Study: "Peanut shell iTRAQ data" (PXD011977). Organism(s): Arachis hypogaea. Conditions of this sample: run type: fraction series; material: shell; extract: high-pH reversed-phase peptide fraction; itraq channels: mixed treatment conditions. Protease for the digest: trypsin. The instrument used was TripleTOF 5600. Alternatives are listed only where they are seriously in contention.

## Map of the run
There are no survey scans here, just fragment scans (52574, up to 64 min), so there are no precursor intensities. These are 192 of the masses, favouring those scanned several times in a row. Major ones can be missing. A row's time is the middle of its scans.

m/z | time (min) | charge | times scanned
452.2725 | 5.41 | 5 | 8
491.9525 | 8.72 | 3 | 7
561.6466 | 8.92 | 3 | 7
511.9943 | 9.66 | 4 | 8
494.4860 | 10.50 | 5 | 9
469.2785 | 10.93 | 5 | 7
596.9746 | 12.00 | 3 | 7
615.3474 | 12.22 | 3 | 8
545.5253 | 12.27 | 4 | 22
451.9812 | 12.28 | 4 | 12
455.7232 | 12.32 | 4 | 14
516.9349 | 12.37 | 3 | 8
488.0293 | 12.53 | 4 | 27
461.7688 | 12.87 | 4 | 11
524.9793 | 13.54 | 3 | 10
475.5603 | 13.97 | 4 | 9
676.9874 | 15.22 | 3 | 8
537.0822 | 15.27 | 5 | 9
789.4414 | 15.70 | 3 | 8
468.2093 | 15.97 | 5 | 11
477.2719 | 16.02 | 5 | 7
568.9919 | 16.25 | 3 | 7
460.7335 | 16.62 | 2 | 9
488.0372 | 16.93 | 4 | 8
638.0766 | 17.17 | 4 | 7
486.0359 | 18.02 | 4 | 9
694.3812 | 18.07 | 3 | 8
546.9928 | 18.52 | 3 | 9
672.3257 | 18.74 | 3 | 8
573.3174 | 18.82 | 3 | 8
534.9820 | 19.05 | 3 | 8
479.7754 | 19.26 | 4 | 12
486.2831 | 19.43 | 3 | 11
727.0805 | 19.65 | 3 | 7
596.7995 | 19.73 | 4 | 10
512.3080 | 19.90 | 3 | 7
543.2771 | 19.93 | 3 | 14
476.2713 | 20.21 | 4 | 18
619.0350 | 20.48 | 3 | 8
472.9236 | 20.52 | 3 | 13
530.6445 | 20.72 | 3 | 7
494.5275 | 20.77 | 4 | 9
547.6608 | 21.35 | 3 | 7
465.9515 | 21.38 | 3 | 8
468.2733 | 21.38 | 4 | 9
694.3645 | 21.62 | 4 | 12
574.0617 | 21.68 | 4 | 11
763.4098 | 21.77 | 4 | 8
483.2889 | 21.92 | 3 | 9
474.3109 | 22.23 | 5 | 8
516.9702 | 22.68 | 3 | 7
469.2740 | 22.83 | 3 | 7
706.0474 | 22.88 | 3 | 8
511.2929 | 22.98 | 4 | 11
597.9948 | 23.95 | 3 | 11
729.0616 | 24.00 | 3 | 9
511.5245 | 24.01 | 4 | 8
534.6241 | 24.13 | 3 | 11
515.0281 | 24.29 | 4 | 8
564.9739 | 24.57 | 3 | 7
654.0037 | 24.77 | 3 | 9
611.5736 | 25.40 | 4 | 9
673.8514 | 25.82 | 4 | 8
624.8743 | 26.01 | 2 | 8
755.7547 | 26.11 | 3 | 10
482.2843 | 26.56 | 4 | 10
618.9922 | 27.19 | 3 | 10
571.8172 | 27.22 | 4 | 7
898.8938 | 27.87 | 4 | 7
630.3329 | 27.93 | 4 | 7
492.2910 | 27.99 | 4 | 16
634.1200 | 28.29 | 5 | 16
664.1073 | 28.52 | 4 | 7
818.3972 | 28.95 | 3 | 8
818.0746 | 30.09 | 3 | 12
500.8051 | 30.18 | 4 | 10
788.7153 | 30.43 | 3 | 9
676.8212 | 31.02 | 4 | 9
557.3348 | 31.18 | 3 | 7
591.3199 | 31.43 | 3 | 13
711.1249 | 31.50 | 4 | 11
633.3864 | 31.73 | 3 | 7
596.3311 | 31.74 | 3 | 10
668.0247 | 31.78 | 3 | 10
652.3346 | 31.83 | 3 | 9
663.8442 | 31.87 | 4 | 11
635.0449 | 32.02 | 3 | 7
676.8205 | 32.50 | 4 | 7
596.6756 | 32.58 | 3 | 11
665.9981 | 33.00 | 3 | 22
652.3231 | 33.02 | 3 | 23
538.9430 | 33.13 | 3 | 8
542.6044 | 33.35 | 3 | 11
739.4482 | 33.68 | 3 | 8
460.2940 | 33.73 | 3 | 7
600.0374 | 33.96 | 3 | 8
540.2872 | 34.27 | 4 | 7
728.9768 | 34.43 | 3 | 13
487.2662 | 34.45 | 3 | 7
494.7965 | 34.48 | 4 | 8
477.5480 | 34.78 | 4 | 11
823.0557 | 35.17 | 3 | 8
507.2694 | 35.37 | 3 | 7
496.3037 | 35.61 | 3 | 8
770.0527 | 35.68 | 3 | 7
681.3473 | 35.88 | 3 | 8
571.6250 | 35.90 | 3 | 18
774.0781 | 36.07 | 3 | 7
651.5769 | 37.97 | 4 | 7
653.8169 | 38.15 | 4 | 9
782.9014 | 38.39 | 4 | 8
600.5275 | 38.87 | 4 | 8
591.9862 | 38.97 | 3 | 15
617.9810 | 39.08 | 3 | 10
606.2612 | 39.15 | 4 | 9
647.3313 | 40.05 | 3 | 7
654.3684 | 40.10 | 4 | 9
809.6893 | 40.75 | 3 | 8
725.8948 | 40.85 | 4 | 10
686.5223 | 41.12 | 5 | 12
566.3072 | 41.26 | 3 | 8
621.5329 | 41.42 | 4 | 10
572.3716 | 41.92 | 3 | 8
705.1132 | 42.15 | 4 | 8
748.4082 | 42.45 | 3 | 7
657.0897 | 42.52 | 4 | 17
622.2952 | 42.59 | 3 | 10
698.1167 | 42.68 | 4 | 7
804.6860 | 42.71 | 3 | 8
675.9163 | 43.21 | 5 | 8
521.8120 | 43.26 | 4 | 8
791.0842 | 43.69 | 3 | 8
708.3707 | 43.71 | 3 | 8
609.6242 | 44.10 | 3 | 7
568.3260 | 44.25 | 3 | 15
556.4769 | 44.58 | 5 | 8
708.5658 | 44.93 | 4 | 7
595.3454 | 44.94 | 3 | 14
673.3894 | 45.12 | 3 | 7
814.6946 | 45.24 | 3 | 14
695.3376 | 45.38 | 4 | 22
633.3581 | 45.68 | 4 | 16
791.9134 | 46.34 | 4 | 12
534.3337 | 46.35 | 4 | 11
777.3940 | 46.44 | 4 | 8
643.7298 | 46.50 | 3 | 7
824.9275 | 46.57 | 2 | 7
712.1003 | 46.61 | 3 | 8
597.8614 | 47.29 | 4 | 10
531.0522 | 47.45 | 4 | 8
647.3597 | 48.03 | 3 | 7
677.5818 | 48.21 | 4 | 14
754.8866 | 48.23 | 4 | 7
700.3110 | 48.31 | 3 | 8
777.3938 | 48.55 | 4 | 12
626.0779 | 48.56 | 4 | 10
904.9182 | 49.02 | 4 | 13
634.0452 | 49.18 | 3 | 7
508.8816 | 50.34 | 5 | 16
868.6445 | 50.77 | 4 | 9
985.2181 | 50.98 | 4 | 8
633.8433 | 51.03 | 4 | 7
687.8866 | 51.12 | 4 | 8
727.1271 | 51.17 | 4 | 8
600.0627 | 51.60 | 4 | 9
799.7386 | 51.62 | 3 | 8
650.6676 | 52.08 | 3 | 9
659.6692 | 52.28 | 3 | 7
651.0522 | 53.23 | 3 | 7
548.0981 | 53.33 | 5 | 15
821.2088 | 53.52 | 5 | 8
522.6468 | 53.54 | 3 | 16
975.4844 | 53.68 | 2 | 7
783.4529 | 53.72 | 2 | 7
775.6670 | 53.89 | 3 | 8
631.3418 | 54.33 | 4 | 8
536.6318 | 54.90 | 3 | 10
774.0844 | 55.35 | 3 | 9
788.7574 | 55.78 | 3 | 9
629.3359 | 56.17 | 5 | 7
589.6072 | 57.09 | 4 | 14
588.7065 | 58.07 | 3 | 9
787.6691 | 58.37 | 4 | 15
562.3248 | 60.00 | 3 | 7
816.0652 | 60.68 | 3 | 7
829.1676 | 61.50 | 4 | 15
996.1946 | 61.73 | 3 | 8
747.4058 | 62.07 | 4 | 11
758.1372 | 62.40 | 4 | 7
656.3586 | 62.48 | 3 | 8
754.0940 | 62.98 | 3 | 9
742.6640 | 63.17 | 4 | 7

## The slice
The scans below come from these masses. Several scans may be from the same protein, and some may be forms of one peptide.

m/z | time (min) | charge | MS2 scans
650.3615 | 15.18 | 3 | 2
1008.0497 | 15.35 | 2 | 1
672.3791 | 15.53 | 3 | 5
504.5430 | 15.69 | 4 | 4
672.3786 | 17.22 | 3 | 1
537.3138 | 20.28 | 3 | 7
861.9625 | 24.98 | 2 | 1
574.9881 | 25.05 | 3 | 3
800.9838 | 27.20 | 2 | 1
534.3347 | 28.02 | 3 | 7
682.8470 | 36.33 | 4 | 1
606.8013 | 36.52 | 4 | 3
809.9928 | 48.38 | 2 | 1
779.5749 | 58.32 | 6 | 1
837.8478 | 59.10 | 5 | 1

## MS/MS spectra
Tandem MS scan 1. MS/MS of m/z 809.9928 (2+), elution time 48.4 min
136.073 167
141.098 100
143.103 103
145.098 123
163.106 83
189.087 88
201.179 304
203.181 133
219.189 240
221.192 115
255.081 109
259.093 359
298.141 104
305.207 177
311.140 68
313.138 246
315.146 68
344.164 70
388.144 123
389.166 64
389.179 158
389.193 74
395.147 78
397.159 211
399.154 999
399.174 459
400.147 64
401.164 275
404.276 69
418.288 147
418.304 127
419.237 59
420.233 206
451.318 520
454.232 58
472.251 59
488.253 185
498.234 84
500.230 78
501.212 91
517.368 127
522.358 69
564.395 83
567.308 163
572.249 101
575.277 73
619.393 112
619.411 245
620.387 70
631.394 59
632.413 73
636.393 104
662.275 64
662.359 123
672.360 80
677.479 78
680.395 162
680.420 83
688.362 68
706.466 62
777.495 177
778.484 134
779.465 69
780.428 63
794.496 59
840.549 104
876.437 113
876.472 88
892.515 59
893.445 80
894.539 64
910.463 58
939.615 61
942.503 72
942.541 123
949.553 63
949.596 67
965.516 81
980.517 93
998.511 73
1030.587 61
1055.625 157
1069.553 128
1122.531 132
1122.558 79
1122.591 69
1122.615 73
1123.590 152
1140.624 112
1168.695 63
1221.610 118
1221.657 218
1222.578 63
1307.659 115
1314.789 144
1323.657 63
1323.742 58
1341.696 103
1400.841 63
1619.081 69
Call: [iTRAQ8plex]-DFLVYILK[iTRAQ8plex] [0.90]
Peak annotations:
451.318	y1
420.233	b1
567.308	b2
680.395	b3
1055.625	b6
942.541	b5
840.549	y4
564.395	y2
677.479	y3
779.465	b4
1168.695	b7
939.615	y5

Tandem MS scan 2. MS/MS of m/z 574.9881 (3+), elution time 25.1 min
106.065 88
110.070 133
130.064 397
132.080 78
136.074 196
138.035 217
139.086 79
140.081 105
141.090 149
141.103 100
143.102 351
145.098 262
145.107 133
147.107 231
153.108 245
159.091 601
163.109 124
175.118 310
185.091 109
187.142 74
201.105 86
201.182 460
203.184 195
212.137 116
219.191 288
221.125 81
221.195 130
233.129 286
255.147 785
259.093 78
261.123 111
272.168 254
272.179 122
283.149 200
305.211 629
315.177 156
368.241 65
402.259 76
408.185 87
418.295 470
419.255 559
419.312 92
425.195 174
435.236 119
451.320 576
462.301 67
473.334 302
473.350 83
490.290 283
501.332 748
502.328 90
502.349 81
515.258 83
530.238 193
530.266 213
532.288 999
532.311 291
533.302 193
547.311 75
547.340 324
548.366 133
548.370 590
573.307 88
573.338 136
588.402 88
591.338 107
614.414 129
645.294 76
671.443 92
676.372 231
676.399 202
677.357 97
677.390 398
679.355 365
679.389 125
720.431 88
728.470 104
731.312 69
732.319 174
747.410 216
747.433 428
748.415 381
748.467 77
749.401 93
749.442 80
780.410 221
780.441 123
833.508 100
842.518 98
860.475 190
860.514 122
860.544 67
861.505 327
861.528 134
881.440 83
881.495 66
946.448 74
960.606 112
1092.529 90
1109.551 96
Call: [iTRAQ8plex]-PVLGGNTTFPYPR [0.99]
Peak annotations:
532.288	y4
255.147	y2-NH3
501.332	b2
305.211	intact tag
679.355	y5
175.118	y1
473.334	a2
272.168	y2
780.410	y6
136.074	Y immonium
614.414	b3
435.236	y3
728.470	b5
842.518	b6
1109.551	y10
671.443	b4
1092.529	y10-NH3
515.258	y4-NH3
881.440	y7
402.259	b1

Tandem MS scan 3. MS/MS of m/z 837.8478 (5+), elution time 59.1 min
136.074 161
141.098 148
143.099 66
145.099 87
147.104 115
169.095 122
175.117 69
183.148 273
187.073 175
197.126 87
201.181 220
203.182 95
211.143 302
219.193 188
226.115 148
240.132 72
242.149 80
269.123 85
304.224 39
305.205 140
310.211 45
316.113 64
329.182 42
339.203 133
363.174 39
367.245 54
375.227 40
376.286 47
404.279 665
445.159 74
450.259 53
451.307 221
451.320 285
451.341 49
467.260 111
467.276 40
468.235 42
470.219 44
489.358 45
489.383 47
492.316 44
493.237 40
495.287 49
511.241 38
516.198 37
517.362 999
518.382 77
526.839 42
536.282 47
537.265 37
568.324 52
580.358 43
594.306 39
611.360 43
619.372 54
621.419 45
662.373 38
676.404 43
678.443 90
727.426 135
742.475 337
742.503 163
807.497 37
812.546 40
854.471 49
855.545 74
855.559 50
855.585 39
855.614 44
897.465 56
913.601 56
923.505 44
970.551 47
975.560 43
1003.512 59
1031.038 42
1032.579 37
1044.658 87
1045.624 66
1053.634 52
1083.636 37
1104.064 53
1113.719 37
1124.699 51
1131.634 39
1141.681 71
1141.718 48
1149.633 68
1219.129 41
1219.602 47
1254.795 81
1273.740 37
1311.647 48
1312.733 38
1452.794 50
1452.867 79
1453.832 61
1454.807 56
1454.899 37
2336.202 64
Call: [iTRAQ8plex]-VIPQLQSALPLVGQTEFNTFEDVRDLYEGGIK[iTRAQ8plex] [0.99]
Peak annotations:
517.362	b2
404.279	b1
742.475	b4
451.320	y1
136.074	Y immonium
727.426	y10++
339.203	int IPQ
467.260	int PQLQ
678.443	y4
1254.795	b9
1141.681	b8
2336.202	y17
1453.832	y10
1104.064	y16++
1053.634	b7-NH3
855.559	b5
1311.647	y20++
376.286	a1
970.551	y6
310.211	int PLV
621.419	y3
329.182	int LQS
1219.129	y18++
807.497	y5
1083.636	y7

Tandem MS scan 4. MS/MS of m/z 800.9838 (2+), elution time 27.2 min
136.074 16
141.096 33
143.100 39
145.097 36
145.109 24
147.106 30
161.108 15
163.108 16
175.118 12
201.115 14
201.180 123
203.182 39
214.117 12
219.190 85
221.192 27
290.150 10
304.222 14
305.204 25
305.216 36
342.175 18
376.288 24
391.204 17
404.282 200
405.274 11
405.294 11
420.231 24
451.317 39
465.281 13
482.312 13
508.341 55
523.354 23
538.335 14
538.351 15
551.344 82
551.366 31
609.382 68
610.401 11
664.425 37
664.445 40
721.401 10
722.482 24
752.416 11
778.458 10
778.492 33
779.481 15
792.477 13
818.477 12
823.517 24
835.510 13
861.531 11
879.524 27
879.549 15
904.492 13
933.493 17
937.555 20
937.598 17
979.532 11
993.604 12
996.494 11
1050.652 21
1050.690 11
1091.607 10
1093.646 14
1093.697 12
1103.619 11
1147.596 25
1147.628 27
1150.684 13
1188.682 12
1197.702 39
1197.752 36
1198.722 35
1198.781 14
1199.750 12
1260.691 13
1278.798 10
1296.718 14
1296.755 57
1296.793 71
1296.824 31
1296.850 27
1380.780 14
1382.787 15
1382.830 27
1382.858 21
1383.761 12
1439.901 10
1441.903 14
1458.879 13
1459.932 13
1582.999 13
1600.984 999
Call: [iTRAQ8plex]-VFLNTITGK[iTRAQ8plex] [0.99]
Peak annotations:
1600.984	precursor
404.282	b1
551.344	b2
609.382	y3
508.341	y2
1197.702	y8
451.317	y1
664.425	b3
879.524	b5
823.517	y5
722.482	y4
376.288	a1
523.354	a2
1050.652	y7
937.555	y6
1093.646	b7
792.477	precursor-NH3++
1150.684	b8

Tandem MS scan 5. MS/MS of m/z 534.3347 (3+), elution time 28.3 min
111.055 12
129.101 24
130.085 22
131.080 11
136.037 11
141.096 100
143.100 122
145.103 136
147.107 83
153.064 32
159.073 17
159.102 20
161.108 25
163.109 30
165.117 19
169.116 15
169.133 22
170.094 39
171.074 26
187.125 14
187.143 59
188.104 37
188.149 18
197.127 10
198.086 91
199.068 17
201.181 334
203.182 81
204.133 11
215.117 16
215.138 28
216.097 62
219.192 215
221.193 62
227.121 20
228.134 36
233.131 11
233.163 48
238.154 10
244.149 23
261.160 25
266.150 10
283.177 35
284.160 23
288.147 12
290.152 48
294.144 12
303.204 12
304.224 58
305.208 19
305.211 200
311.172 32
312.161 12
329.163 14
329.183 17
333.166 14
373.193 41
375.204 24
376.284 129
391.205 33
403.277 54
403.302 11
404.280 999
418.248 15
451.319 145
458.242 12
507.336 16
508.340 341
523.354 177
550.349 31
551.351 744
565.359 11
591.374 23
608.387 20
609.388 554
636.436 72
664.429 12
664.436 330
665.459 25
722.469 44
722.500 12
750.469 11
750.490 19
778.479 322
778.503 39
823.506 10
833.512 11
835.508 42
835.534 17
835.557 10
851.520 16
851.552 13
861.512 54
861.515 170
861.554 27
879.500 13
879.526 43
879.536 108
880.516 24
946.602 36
The same neutral mass as scan 4, at another charge. The peaks in common include scan 4's b1, b2, b3, b5, y1, y2, y3 and y4.
Call: [iTRAQ8plex]-VFLNTITGK[iTRAQ8plex] [0.99]
Peak annotations:
404.280	b1
551.351	b2
609.388	y3
508.340	y2
664.436	b3
778.479	b4
305.211	intact tag
523.354	a2
861.515	b5-H2O
451.319	y1
376.284	a1
198.086	int NT-H2O
636.436	a3
216.097	int NT
187.143	int TI-CO
233.163	int FL-CO
722.469	y4
879.526	b5
188.104	int NT-CO
228.134	int LN
311.172	int LNT-H2O
215.138	int TI
261.160	int FL
375.204	int FLN
591.374	y3-H2O
188.149	int TI-CO iso1
329.183	int LNT
197.127	int TI-H2O

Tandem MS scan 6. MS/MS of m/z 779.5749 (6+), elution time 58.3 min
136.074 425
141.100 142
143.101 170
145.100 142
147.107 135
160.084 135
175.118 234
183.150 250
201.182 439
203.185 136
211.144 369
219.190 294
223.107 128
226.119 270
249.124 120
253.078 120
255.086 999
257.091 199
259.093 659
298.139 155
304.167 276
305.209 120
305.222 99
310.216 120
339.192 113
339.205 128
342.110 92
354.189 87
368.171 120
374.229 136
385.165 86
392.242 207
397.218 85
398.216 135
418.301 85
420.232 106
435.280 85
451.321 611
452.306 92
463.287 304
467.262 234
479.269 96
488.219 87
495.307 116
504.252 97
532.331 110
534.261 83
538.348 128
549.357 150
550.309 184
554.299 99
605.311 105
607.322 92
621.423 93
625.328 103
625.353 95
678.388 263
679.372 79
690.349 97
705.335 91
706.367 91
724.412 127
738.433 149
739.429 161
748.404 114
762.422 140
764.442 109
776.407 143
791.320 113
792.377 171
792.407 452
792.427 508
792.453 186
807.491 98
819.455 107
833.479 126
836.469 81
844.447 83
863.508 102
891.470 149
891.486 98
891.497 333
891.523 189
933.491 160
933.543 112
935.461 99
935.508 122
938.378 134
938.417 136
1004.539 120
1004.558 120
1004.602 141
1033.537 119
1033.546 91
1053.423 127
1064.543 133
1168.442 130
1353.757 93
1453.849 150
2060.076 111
Against scan 3, this peptide measures about 487.20 Da heavier. Shared peaks include that scan's y1, y3, y5 and y10. Moved by the same mass: scan 3's b1 to 891.486 (b6 here), b2 to 1004.558 (b7 here).
Call: [iTRAQ8plex]-SASQNVIPQLQSALPLVGQTEFNTFEDVRDLYEGGIK[iTRAQ8plex] [0.90]
Peak annotations:
451.321	y1
792.407	b5
136.074	Y immonium
463.287	b2
392.242	b1
550.309	b3
1453.849	y10
776.407	y11-NH3++
1004.558	b7
2060.076	y15
807.491	y5
891.486	b6
621.423	y3
435.280	a2

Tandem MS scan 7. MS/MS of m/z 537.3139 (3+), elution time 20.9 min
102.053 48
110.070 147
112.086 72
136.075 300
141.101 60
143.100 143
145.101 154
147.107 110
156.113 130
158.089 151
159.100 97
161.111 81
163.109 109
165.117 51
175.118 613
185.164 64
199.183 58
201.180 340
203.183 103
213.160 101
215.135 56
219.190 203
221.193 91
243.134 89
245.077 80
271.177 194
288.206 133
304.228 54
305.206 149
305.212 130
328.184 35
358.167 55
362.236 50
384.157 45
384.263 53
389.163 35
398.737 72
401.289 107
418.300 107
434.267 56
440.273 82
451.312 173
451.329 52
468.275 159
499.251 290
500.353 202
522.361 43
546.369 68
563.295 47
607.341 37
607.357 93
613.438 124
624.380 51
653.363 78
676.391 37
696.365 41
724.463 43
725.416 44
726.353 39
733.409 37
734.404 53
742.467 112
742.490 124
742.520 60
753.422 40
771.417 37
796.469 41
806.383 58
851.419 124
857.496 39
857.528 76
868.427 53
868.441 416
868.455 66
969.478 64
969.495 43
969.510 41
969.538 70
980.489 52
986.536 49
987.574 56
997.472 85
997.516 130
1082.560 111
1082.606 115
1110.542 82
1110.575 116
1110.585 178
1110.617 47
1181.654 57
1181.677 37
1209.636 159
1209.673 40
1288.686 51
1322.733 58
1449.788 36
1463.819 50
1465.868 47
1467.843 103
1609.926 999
Call: [iTRAQ8plex]-YREDELVILR [0.99]
Peak annotations:
1609.926	precursor
175.118	y1
868.441	b4
136.075	Y immonium
499.251	b5++
500.353	y4
271.177	y2-NH3
1209.636	b7
468.275	b1
288.206	y2
305.212	intact tag
613.438	y5
742.490	y6
851.419	b4-NH3
1110.575	b6
401.289	y3
607.357	b2-NH3
997.472	b5
440.273	a1
653.363	b8-NH3++
112.086	R-NH3 immonium
969.538	y8-NH3
1322.733	b8
384.263	y3-NH3
624.380	b2
986.536	y8
725.416	a3
969.495	a5
724.463	y6-H2O
753.422	b3
857.496	y7

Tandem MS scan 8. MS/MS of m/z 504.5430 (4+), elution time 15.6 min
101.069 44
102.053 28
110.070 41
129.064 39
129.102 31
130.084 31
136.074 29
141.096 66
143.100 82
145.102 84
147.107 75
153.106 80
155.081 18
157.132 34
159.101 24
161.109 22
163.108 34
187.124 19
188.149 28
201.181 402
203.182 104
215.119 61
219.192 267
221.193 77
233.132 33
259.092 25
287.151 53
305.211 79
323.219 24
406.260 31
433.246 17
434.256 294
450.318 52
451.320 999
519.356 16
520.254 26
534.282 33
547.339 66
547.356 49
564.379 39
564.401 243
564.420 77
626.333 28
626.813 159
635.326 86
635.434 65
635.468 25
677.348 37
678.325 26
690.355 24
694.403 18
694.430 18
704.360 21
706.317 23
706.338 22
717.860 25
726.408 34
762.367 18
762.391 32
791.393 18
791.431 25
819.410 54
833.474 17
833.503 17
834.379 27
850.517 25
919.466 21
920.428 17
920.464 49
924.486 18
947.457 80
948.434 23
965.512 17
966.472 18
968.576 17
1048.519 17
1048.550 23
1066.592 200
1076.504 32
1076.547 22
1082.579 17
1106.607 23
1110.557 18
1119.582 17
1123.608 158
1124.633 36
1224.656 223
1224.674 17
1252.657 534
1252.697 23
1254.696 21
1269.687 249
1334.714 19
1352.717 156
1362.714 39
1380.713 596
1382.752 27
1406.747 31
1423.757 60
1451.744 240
Call: [iTRAQ8plex]-EIFRTDGEQALK[iTRAQ8plex] [0.50]; or [iTRAQ8plex]-ELFRTDGEQALK[iTRAQ8plex] [0.50]
Peak annotations for the first candidate:
451.320	y1
1380.713	b9
1252.657	b8
434.256	b1
564.401	y2
1451.744	b10
1224.656	a8
1066.592	b6
1123.608	b7
1352.717	a9
305.211	intact tag
547.339	b2
635.434	y3
1423.757	a10
1362.714	b9-H2O
726.408	y10-NH3++
406.260	a1
520.254	int FRTD
850.517	b4
717.860	b10-NH3++
694.403	b3
833.474	b4-NH3

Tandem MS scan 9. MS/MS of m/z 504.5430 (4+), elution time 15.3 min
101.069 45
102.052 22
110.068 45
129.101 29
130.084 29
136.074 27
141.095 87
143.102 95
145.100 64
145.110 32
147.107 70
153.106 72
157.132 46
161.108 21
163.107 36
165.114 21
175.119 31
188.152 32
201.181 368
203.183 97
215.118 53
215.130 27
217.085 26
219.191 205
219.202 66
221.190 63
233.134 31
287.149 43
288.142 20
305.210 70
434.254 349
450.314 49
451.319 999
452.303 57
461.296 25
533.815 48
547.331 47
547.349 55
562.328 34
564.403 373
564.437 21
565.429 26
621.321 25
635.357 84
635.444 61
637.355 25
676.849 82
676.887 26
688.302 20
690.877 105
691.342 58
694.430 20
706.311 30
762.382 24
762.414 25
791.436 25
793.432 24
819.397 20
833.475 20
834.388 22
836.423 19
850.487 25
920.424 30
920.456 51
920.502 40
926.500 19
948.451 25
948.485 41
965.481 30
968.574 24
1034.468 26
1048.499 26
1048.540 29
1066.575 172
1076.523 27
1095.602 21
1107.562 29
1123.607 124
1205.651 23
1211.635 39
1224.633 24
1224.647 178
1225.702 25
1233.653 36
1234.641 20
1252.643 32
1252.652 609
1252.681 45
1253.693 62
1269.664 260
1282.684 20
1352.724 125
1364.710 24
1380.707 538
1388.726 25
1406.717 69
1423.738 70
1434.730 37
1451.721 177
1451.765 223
Call: [iTRAQ8plex]-EIFRTDGEQALK[iTRAQ8plex] [0.50]; or [iTRAQ8plex]-ELFRTDGEQALK[iTRAQ8plex] [0.50]
Peak annotations for the first candidate:
451.319	y1
1380.707	b9
564.403	y2
434.254	b1
1451.765	b10
1224.647	a8
1066.575	b6
1123.607	b7
635.444	y3
547.331	b2
1434.730	b10-NH3
1252.643	b8
791.436	y11++
833.475	b4-NH3
1234.641	b8-H2O

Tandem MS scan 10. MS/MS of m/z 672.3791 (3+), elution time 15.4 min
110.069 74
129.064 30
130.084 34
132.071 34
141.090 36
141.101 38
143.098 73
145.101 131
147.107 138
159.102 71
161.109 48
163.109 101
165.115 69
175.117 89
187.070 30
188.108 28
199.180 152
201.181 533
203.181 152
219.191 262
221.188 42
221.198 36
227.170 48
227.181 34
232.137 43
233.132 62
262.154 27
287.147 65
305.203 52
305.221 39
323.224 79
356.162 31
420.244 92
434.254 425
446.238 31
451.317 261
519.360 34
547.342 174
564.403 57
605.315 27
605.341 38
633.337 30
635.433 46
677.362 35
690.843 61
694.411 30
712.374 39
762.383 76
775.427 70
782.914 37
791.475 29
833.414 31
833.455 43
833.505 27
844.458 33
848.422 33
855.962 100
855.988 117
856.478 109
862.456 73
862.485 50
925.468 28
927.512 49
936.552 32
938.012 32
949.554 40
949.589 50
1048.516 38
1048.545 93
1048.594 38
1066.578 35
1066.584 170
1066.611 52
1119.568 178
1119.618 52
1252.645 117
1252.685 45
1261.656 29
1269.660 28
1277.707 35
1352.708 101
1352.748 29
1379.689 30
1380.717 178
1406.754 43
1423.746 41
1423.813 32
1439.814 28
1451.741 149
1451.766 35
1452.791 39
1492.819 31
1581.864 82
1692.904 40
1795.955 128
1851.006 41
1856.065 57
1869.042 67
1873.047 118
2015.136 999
Call: [iTRAQ8plex]-EIFRTDGEQALK[iTRAQ8plex] [0.50]; or [iTRAQ8plex]-ELFRTDGEQALK[iTRAQ8plex] [0.50]
Peak annotations for the first candidate:
2015.136	precursor
434.254	b1
451.317	y1
1380.717	b9
547.342	b2
1066.584	b6
1451.741	b10
1252.645	b8
1352.708	a9
1581.864	y11
564.403	y2
635.433	y3
1423.746	a10
949.554	y6
782.914	b11++
1451.766	y10-NH3
694.411	b3

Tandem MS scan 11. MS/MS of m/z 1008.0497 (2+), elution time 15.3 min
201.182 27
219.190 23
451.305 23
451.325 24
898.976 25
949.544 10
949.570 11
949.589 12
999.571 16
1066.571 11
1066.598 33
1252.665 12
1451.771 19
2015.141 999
Call: [iTRAQ8plex]-EIFRTDGEQALK[iTRAQ8plex] [0.45]; or [iTRAQ8plex]-ELFRTDGEQALK[iTRAQ8plex] [0.45]
Peak annotations for the first candidate:
451.325	y1
1451.771	b10
999.571	precursor-NH3++
1252.665	b8
949.570	y6
1066.571	b6

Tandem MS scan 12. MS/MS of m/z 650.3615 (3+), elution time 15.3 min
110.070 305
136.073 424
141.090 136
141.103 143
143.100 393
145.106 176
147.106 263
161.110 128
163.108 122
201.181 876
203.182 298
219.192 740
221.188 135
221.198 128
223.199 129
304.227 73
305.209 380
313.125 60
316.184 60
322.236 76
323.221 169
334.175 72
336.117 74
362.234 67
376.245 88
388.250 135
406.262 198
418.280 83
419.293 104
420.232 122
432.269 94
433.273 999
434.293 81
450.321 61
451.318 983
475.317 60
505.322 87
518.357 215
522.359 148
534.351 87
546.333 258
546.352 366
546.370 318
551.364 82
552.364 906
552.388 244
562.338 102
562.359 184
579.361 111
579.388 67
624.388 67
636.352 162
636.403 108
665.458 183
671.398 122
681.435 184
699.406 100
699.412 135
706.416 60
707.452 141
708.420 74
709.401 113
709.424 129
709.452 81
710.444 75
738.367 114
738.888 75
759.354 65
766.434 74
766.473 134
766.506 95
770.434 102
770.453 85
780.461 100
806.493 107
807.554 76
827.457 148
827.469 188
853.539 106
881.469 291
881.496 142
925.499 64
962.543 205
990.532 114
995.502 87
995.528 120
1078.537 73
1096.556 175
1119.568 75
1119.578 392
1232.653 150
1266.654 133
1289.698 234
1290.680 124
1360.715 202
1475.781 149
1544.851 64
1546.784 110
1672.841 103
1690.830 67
Call: [iTRAQ8plex]-QLYGDNTSTITK[iTRAQ8plex] [0.99]
Peak annotations:
433.273	b1
451.318	y1
552.364	y2
136.073	Y immonium
546.352	b2
881.469	b5
518.357	a2
681.435	a3
665.458	y3
1096.556	b7
709.424	b3
853.539	y5
766.506	y4
995.502	b6
534.351	y2-H2O
434.293	y1-NH3
336.117	int YGD
766.434	b4
1078.537	b7-H2O
334.175	int LYG

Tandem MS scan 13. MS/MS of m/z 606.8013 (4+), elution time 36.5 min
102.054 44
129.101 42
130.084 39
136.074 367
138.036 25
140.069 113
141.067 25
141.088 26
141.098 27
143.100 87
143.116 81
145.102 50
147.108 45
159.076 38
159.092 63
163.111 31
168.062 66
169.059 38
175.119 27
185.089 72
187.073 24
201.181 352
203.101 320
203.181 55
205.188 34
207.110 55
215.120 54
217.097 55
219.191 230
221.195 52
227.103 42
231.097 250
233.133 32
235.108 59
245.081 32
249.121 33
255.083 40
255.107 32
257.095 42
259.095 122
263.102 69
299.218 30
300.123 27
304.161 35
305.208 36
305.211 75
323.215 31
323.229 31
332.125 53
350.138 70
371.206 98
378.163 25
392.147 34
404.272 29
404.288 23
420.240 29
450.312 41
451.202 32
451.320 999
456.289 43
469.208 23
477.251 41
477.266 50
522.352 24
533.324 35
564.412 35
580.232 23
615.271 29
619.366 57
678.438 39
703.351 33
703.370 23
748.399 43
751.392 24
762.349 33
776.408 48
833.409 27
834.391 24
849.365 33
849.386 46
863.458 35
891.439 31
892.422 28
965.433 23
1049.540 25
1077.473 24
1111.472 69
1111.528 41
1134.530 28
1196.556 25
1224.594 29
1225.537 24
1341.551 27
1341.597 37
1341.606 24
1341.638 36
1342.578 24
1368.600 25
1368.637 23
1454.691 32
Call: TEFDSFEDVRDLYEGGIK[iTRAQ8plex] [0.55]
Peak annotations:
451.320	y1
136.074	Y immonium
203.101	a2
231.097	b2
305.211	intact tag
477.266	y6-NH3++
776.408	y11-NH3++
102.054	E immonium
678.438	y4
564.412	y2
533.324	y7-H2O++
1341.551	b11
378.163	b3
580.232	b5

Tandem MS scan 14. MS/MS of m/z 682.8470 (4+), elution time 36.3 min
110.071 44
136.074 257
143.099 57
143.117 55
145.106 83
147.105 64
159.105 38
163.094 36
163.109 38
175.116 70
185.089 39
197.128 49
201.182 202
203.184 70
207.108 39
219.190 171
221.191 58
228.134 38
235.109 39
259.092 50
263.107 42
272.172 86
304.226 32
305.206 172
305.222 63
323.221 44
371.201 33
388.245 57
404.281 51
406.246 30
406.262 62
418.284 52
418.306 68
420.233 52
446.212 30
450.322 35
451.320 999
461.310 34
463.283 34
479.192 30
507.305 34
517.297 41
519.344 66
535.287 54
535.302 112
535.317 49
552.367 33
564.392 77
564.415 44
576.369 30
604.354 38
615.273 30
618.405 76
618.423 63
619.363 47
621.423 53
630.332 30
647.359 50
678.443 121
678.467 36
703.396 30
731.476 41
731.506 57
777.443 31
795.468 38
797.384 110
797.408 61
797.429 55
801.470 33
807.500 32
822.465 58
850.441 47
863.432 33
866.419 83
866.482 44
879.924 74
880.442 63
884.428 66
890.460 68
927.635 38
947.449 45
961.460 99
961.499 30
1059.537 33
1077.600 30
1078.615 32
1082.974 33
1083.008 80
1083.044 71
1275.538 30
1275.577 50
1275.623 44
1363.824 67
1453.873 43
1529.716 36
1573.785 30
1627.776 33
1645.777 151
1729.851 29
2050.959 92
Call: [iTRAQ8plex]-TEFDSFEDVRDLYEGGIK[iTRAQ8plex] [0.99]
Peak annotations:
451.320	y1
136.074	Y immonium
1645.777	b11
678.443	y4
535.302	b2
961.460	b13++
2050.959	b14
866.419	b5-H2O
1083.008	b16++
564.392	y2
879.924	b12++
884.428	b5
406.262	b1
797.408	b4
621.423	y3
1275.577	b8
517.297	b2-H2O
228.134	int GGI
507.305	a2
1627.776	b11-H2O
807.500	y5

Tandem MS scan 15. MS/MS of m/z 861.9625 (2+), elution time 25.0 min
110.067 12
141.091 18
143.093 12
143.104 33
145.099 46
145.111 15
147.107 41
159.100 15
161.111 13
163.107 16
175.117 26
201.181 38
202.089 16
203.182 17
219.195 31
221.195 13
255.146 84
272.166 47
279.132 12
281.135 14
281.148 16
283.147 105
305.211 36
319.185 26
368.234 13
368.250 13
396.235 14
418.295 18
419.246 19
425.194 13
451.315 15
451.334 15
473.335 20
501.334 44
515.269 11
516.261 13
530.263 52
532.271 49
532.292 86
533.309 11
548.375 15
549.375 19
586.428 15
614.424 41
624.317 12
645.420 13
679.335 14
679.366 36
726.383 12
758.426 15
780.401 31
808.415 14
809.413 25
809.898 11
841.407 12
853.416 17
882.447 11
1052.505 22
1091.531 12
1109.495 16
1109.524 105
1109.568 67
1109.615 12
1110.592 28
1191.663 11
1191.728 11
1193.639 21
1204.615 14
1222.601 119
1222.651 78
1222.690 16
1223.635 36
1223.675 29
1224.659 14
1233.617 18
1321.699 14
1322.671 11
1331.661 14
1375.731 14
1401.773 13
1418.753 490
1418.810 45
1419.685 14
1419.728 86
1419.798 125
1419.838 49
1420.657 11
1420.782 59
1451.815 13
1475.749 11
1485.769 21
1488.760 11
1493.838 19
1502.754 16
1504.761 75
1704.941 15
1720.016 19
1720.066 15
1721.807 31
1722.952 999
Same neutral mass as scan 2, in a different charge state and at about the same time. Shared peaks include that scan's b2, b3, y1, y2, y4, y5 and y6.
Call: [iTRAQ8plex]-PVLGGNTTFPYPR [0.99]
Peak annotations:
1722.952	precursor
1222.601	y11
1109.524	y10
532.292	y4
255.146	y2-NH3
272.166	y2
501.334	b2
614.424	b3
305.211	intact tag
679.366	y5
780.401	y6
175.117	y1
1052.505	y9
473.335	a2
586.428	a3
1204.615	y11-H2O
1321.699	y12
1091.531	y10-H2O
1191.663	b9
515.269	y4-NH3

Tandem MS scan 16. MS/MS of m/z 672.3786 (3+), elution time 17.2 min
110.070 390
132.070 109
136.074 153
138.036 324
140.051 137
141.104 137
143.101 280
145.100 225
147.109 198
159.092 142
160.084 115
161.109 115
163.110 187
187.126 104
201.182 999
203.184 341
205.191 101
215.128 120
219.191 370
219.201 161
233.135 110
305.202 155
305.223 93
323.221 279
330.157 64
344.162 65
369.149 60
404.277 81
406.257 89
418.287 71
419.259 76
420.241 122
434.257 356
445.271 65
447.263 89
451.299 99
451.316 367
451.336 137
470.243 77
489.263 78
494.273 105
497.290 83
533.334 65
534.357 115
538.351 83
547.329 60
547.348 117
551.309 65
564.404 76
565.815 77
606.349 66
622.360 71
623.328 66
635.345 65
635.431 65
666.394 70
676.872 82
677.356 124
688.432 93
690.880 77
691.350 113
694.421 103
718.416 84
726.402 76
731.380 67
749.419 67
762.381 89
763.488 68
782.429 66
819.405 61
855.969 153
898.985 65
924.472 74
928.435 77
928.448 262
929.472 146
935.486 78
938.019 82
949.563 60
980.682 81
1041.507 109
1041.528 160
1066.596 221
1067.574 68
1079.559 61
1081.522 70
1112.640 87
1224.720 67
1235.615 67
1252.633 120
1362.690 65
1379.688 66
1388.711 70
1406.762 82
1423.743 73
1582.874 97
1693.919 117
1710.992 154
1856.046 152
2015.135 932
Call: [iTRAQ8plex]-EIFRTDGEQALK[iTRAQ8plex] [0.45]; or [iTRAQ8plex]-ELFRTDGEQALK[iTRAQ8plex] [0.45]
Peak annotations for the first candidate:
2015.135	precursor
451.316	y1
434.257	b1
1066.596	b6
1252.633	b8
547.348	b2
694.421	b3
406.257	a1
564.404	y2
726.402	y10-NH3++
763.488	y4
1235.615	b8-NH3
782.429	y11-H2O++
1362.690	b9-H2O
635.431	y3
949.563	y6

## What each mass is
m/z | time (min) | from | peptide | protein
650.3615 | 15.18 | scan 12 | [iTRAQ8plex]-QLYGDNTSTITK[iTRAQ8plex] | Lipoxygenase (A0A445BMH6)
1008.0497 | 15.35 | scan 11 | [iTRAQ8plex]-EIFRTDGEQALK[iTRAQ8plex] (I or L uncertain) | Lipoxygenase (A0A445BMH6)
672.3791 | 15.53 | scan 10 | [iTRAQ8plex]-EIFRTDGEQALK[iTRAQ8plex] (I or L uncertain) | Lipoxygenase (A0A445BMH6)
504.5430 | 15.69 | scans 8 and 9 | [iTRAQ8plex]-EIFRTDGEQALK[iTRAQ8plex] (I or L uncertain) | Lipoxygenase (A0A445BMH6)
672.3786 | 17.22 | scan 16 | [iTRAQ8plex]-EIFRTDGEQALK[iTRAQ8plex] (I or L uncertain) | Lipoxygenase (A0A445BMH6)
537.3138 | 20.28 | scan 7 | [iTRAQ8plex]-YREDELVILR | a variant or close relative of Lipoxygenase (A0A445BMH6)
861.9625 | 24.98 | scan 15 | [iTRAQ8plex]-PVLGGNTTFPYPR | Lipoxygenase (A0A445BMH6)
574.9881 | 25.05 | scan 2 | [iTRAQ8plex]-PVLGGNTTFPYPR | Lipoxygenase (A0A445BMH6)
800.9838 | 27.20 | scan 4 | [iTRAQ8plex]-VFLNTITGK[iTRAQ8plex] | a variant or close relative of Lipoxygenase (A0A445BMH6)
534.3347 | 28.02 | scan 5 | [iTRAQ8plex]-VFLNTITGK[iTRAQ8plex] | a variant or close relative of Lipoxygenase (A0A445BMH6)
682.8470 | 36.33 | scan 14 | [iTRAQ8plex]-TEFDSFEDVRDLYEGGIK[iTRAQ8plex] | Lipoxygenase (A0A445BMH6)
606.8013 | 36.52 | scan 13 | TEFDSFEDVRDLYEGGIK[iTRAQ8plex] (uncertain) | Lipoxygenase (A0A445BMH6), if the peptide is right
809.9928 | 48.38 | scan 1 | [iTRAQ8plex]-DFLVYILK[iTRAQ8plex] | Lipoxygenase (A0A445BMH6)
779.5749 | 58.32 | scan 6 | [iTRAQ8plex]-SASQNVIPQLQSALPLVGQTEFNTFEDVRDLYEGGIK[iTRAQ8plex] | a variant or close relative of Lipoxygenase (A0A445BMH6)
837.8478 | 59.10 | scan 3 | [iTRAQ8plex]-VIPQLQSALPLVGQTEFNTFEDVRDLYEGGIK[iTRAQ8plex] | a variant or close relative of Lipoxygenase (A0A445BMH6)

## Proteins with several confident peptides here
- Scans 1, 2, 3, 4, 5, 6, 7, 8, 9, 10, 11, 12, 14, 15 and 16: 9 peptides of Lipoxygenase (Ahy_A09g045482, A0A445BMH6) or of its close relatives. Scan 13 may belong here too.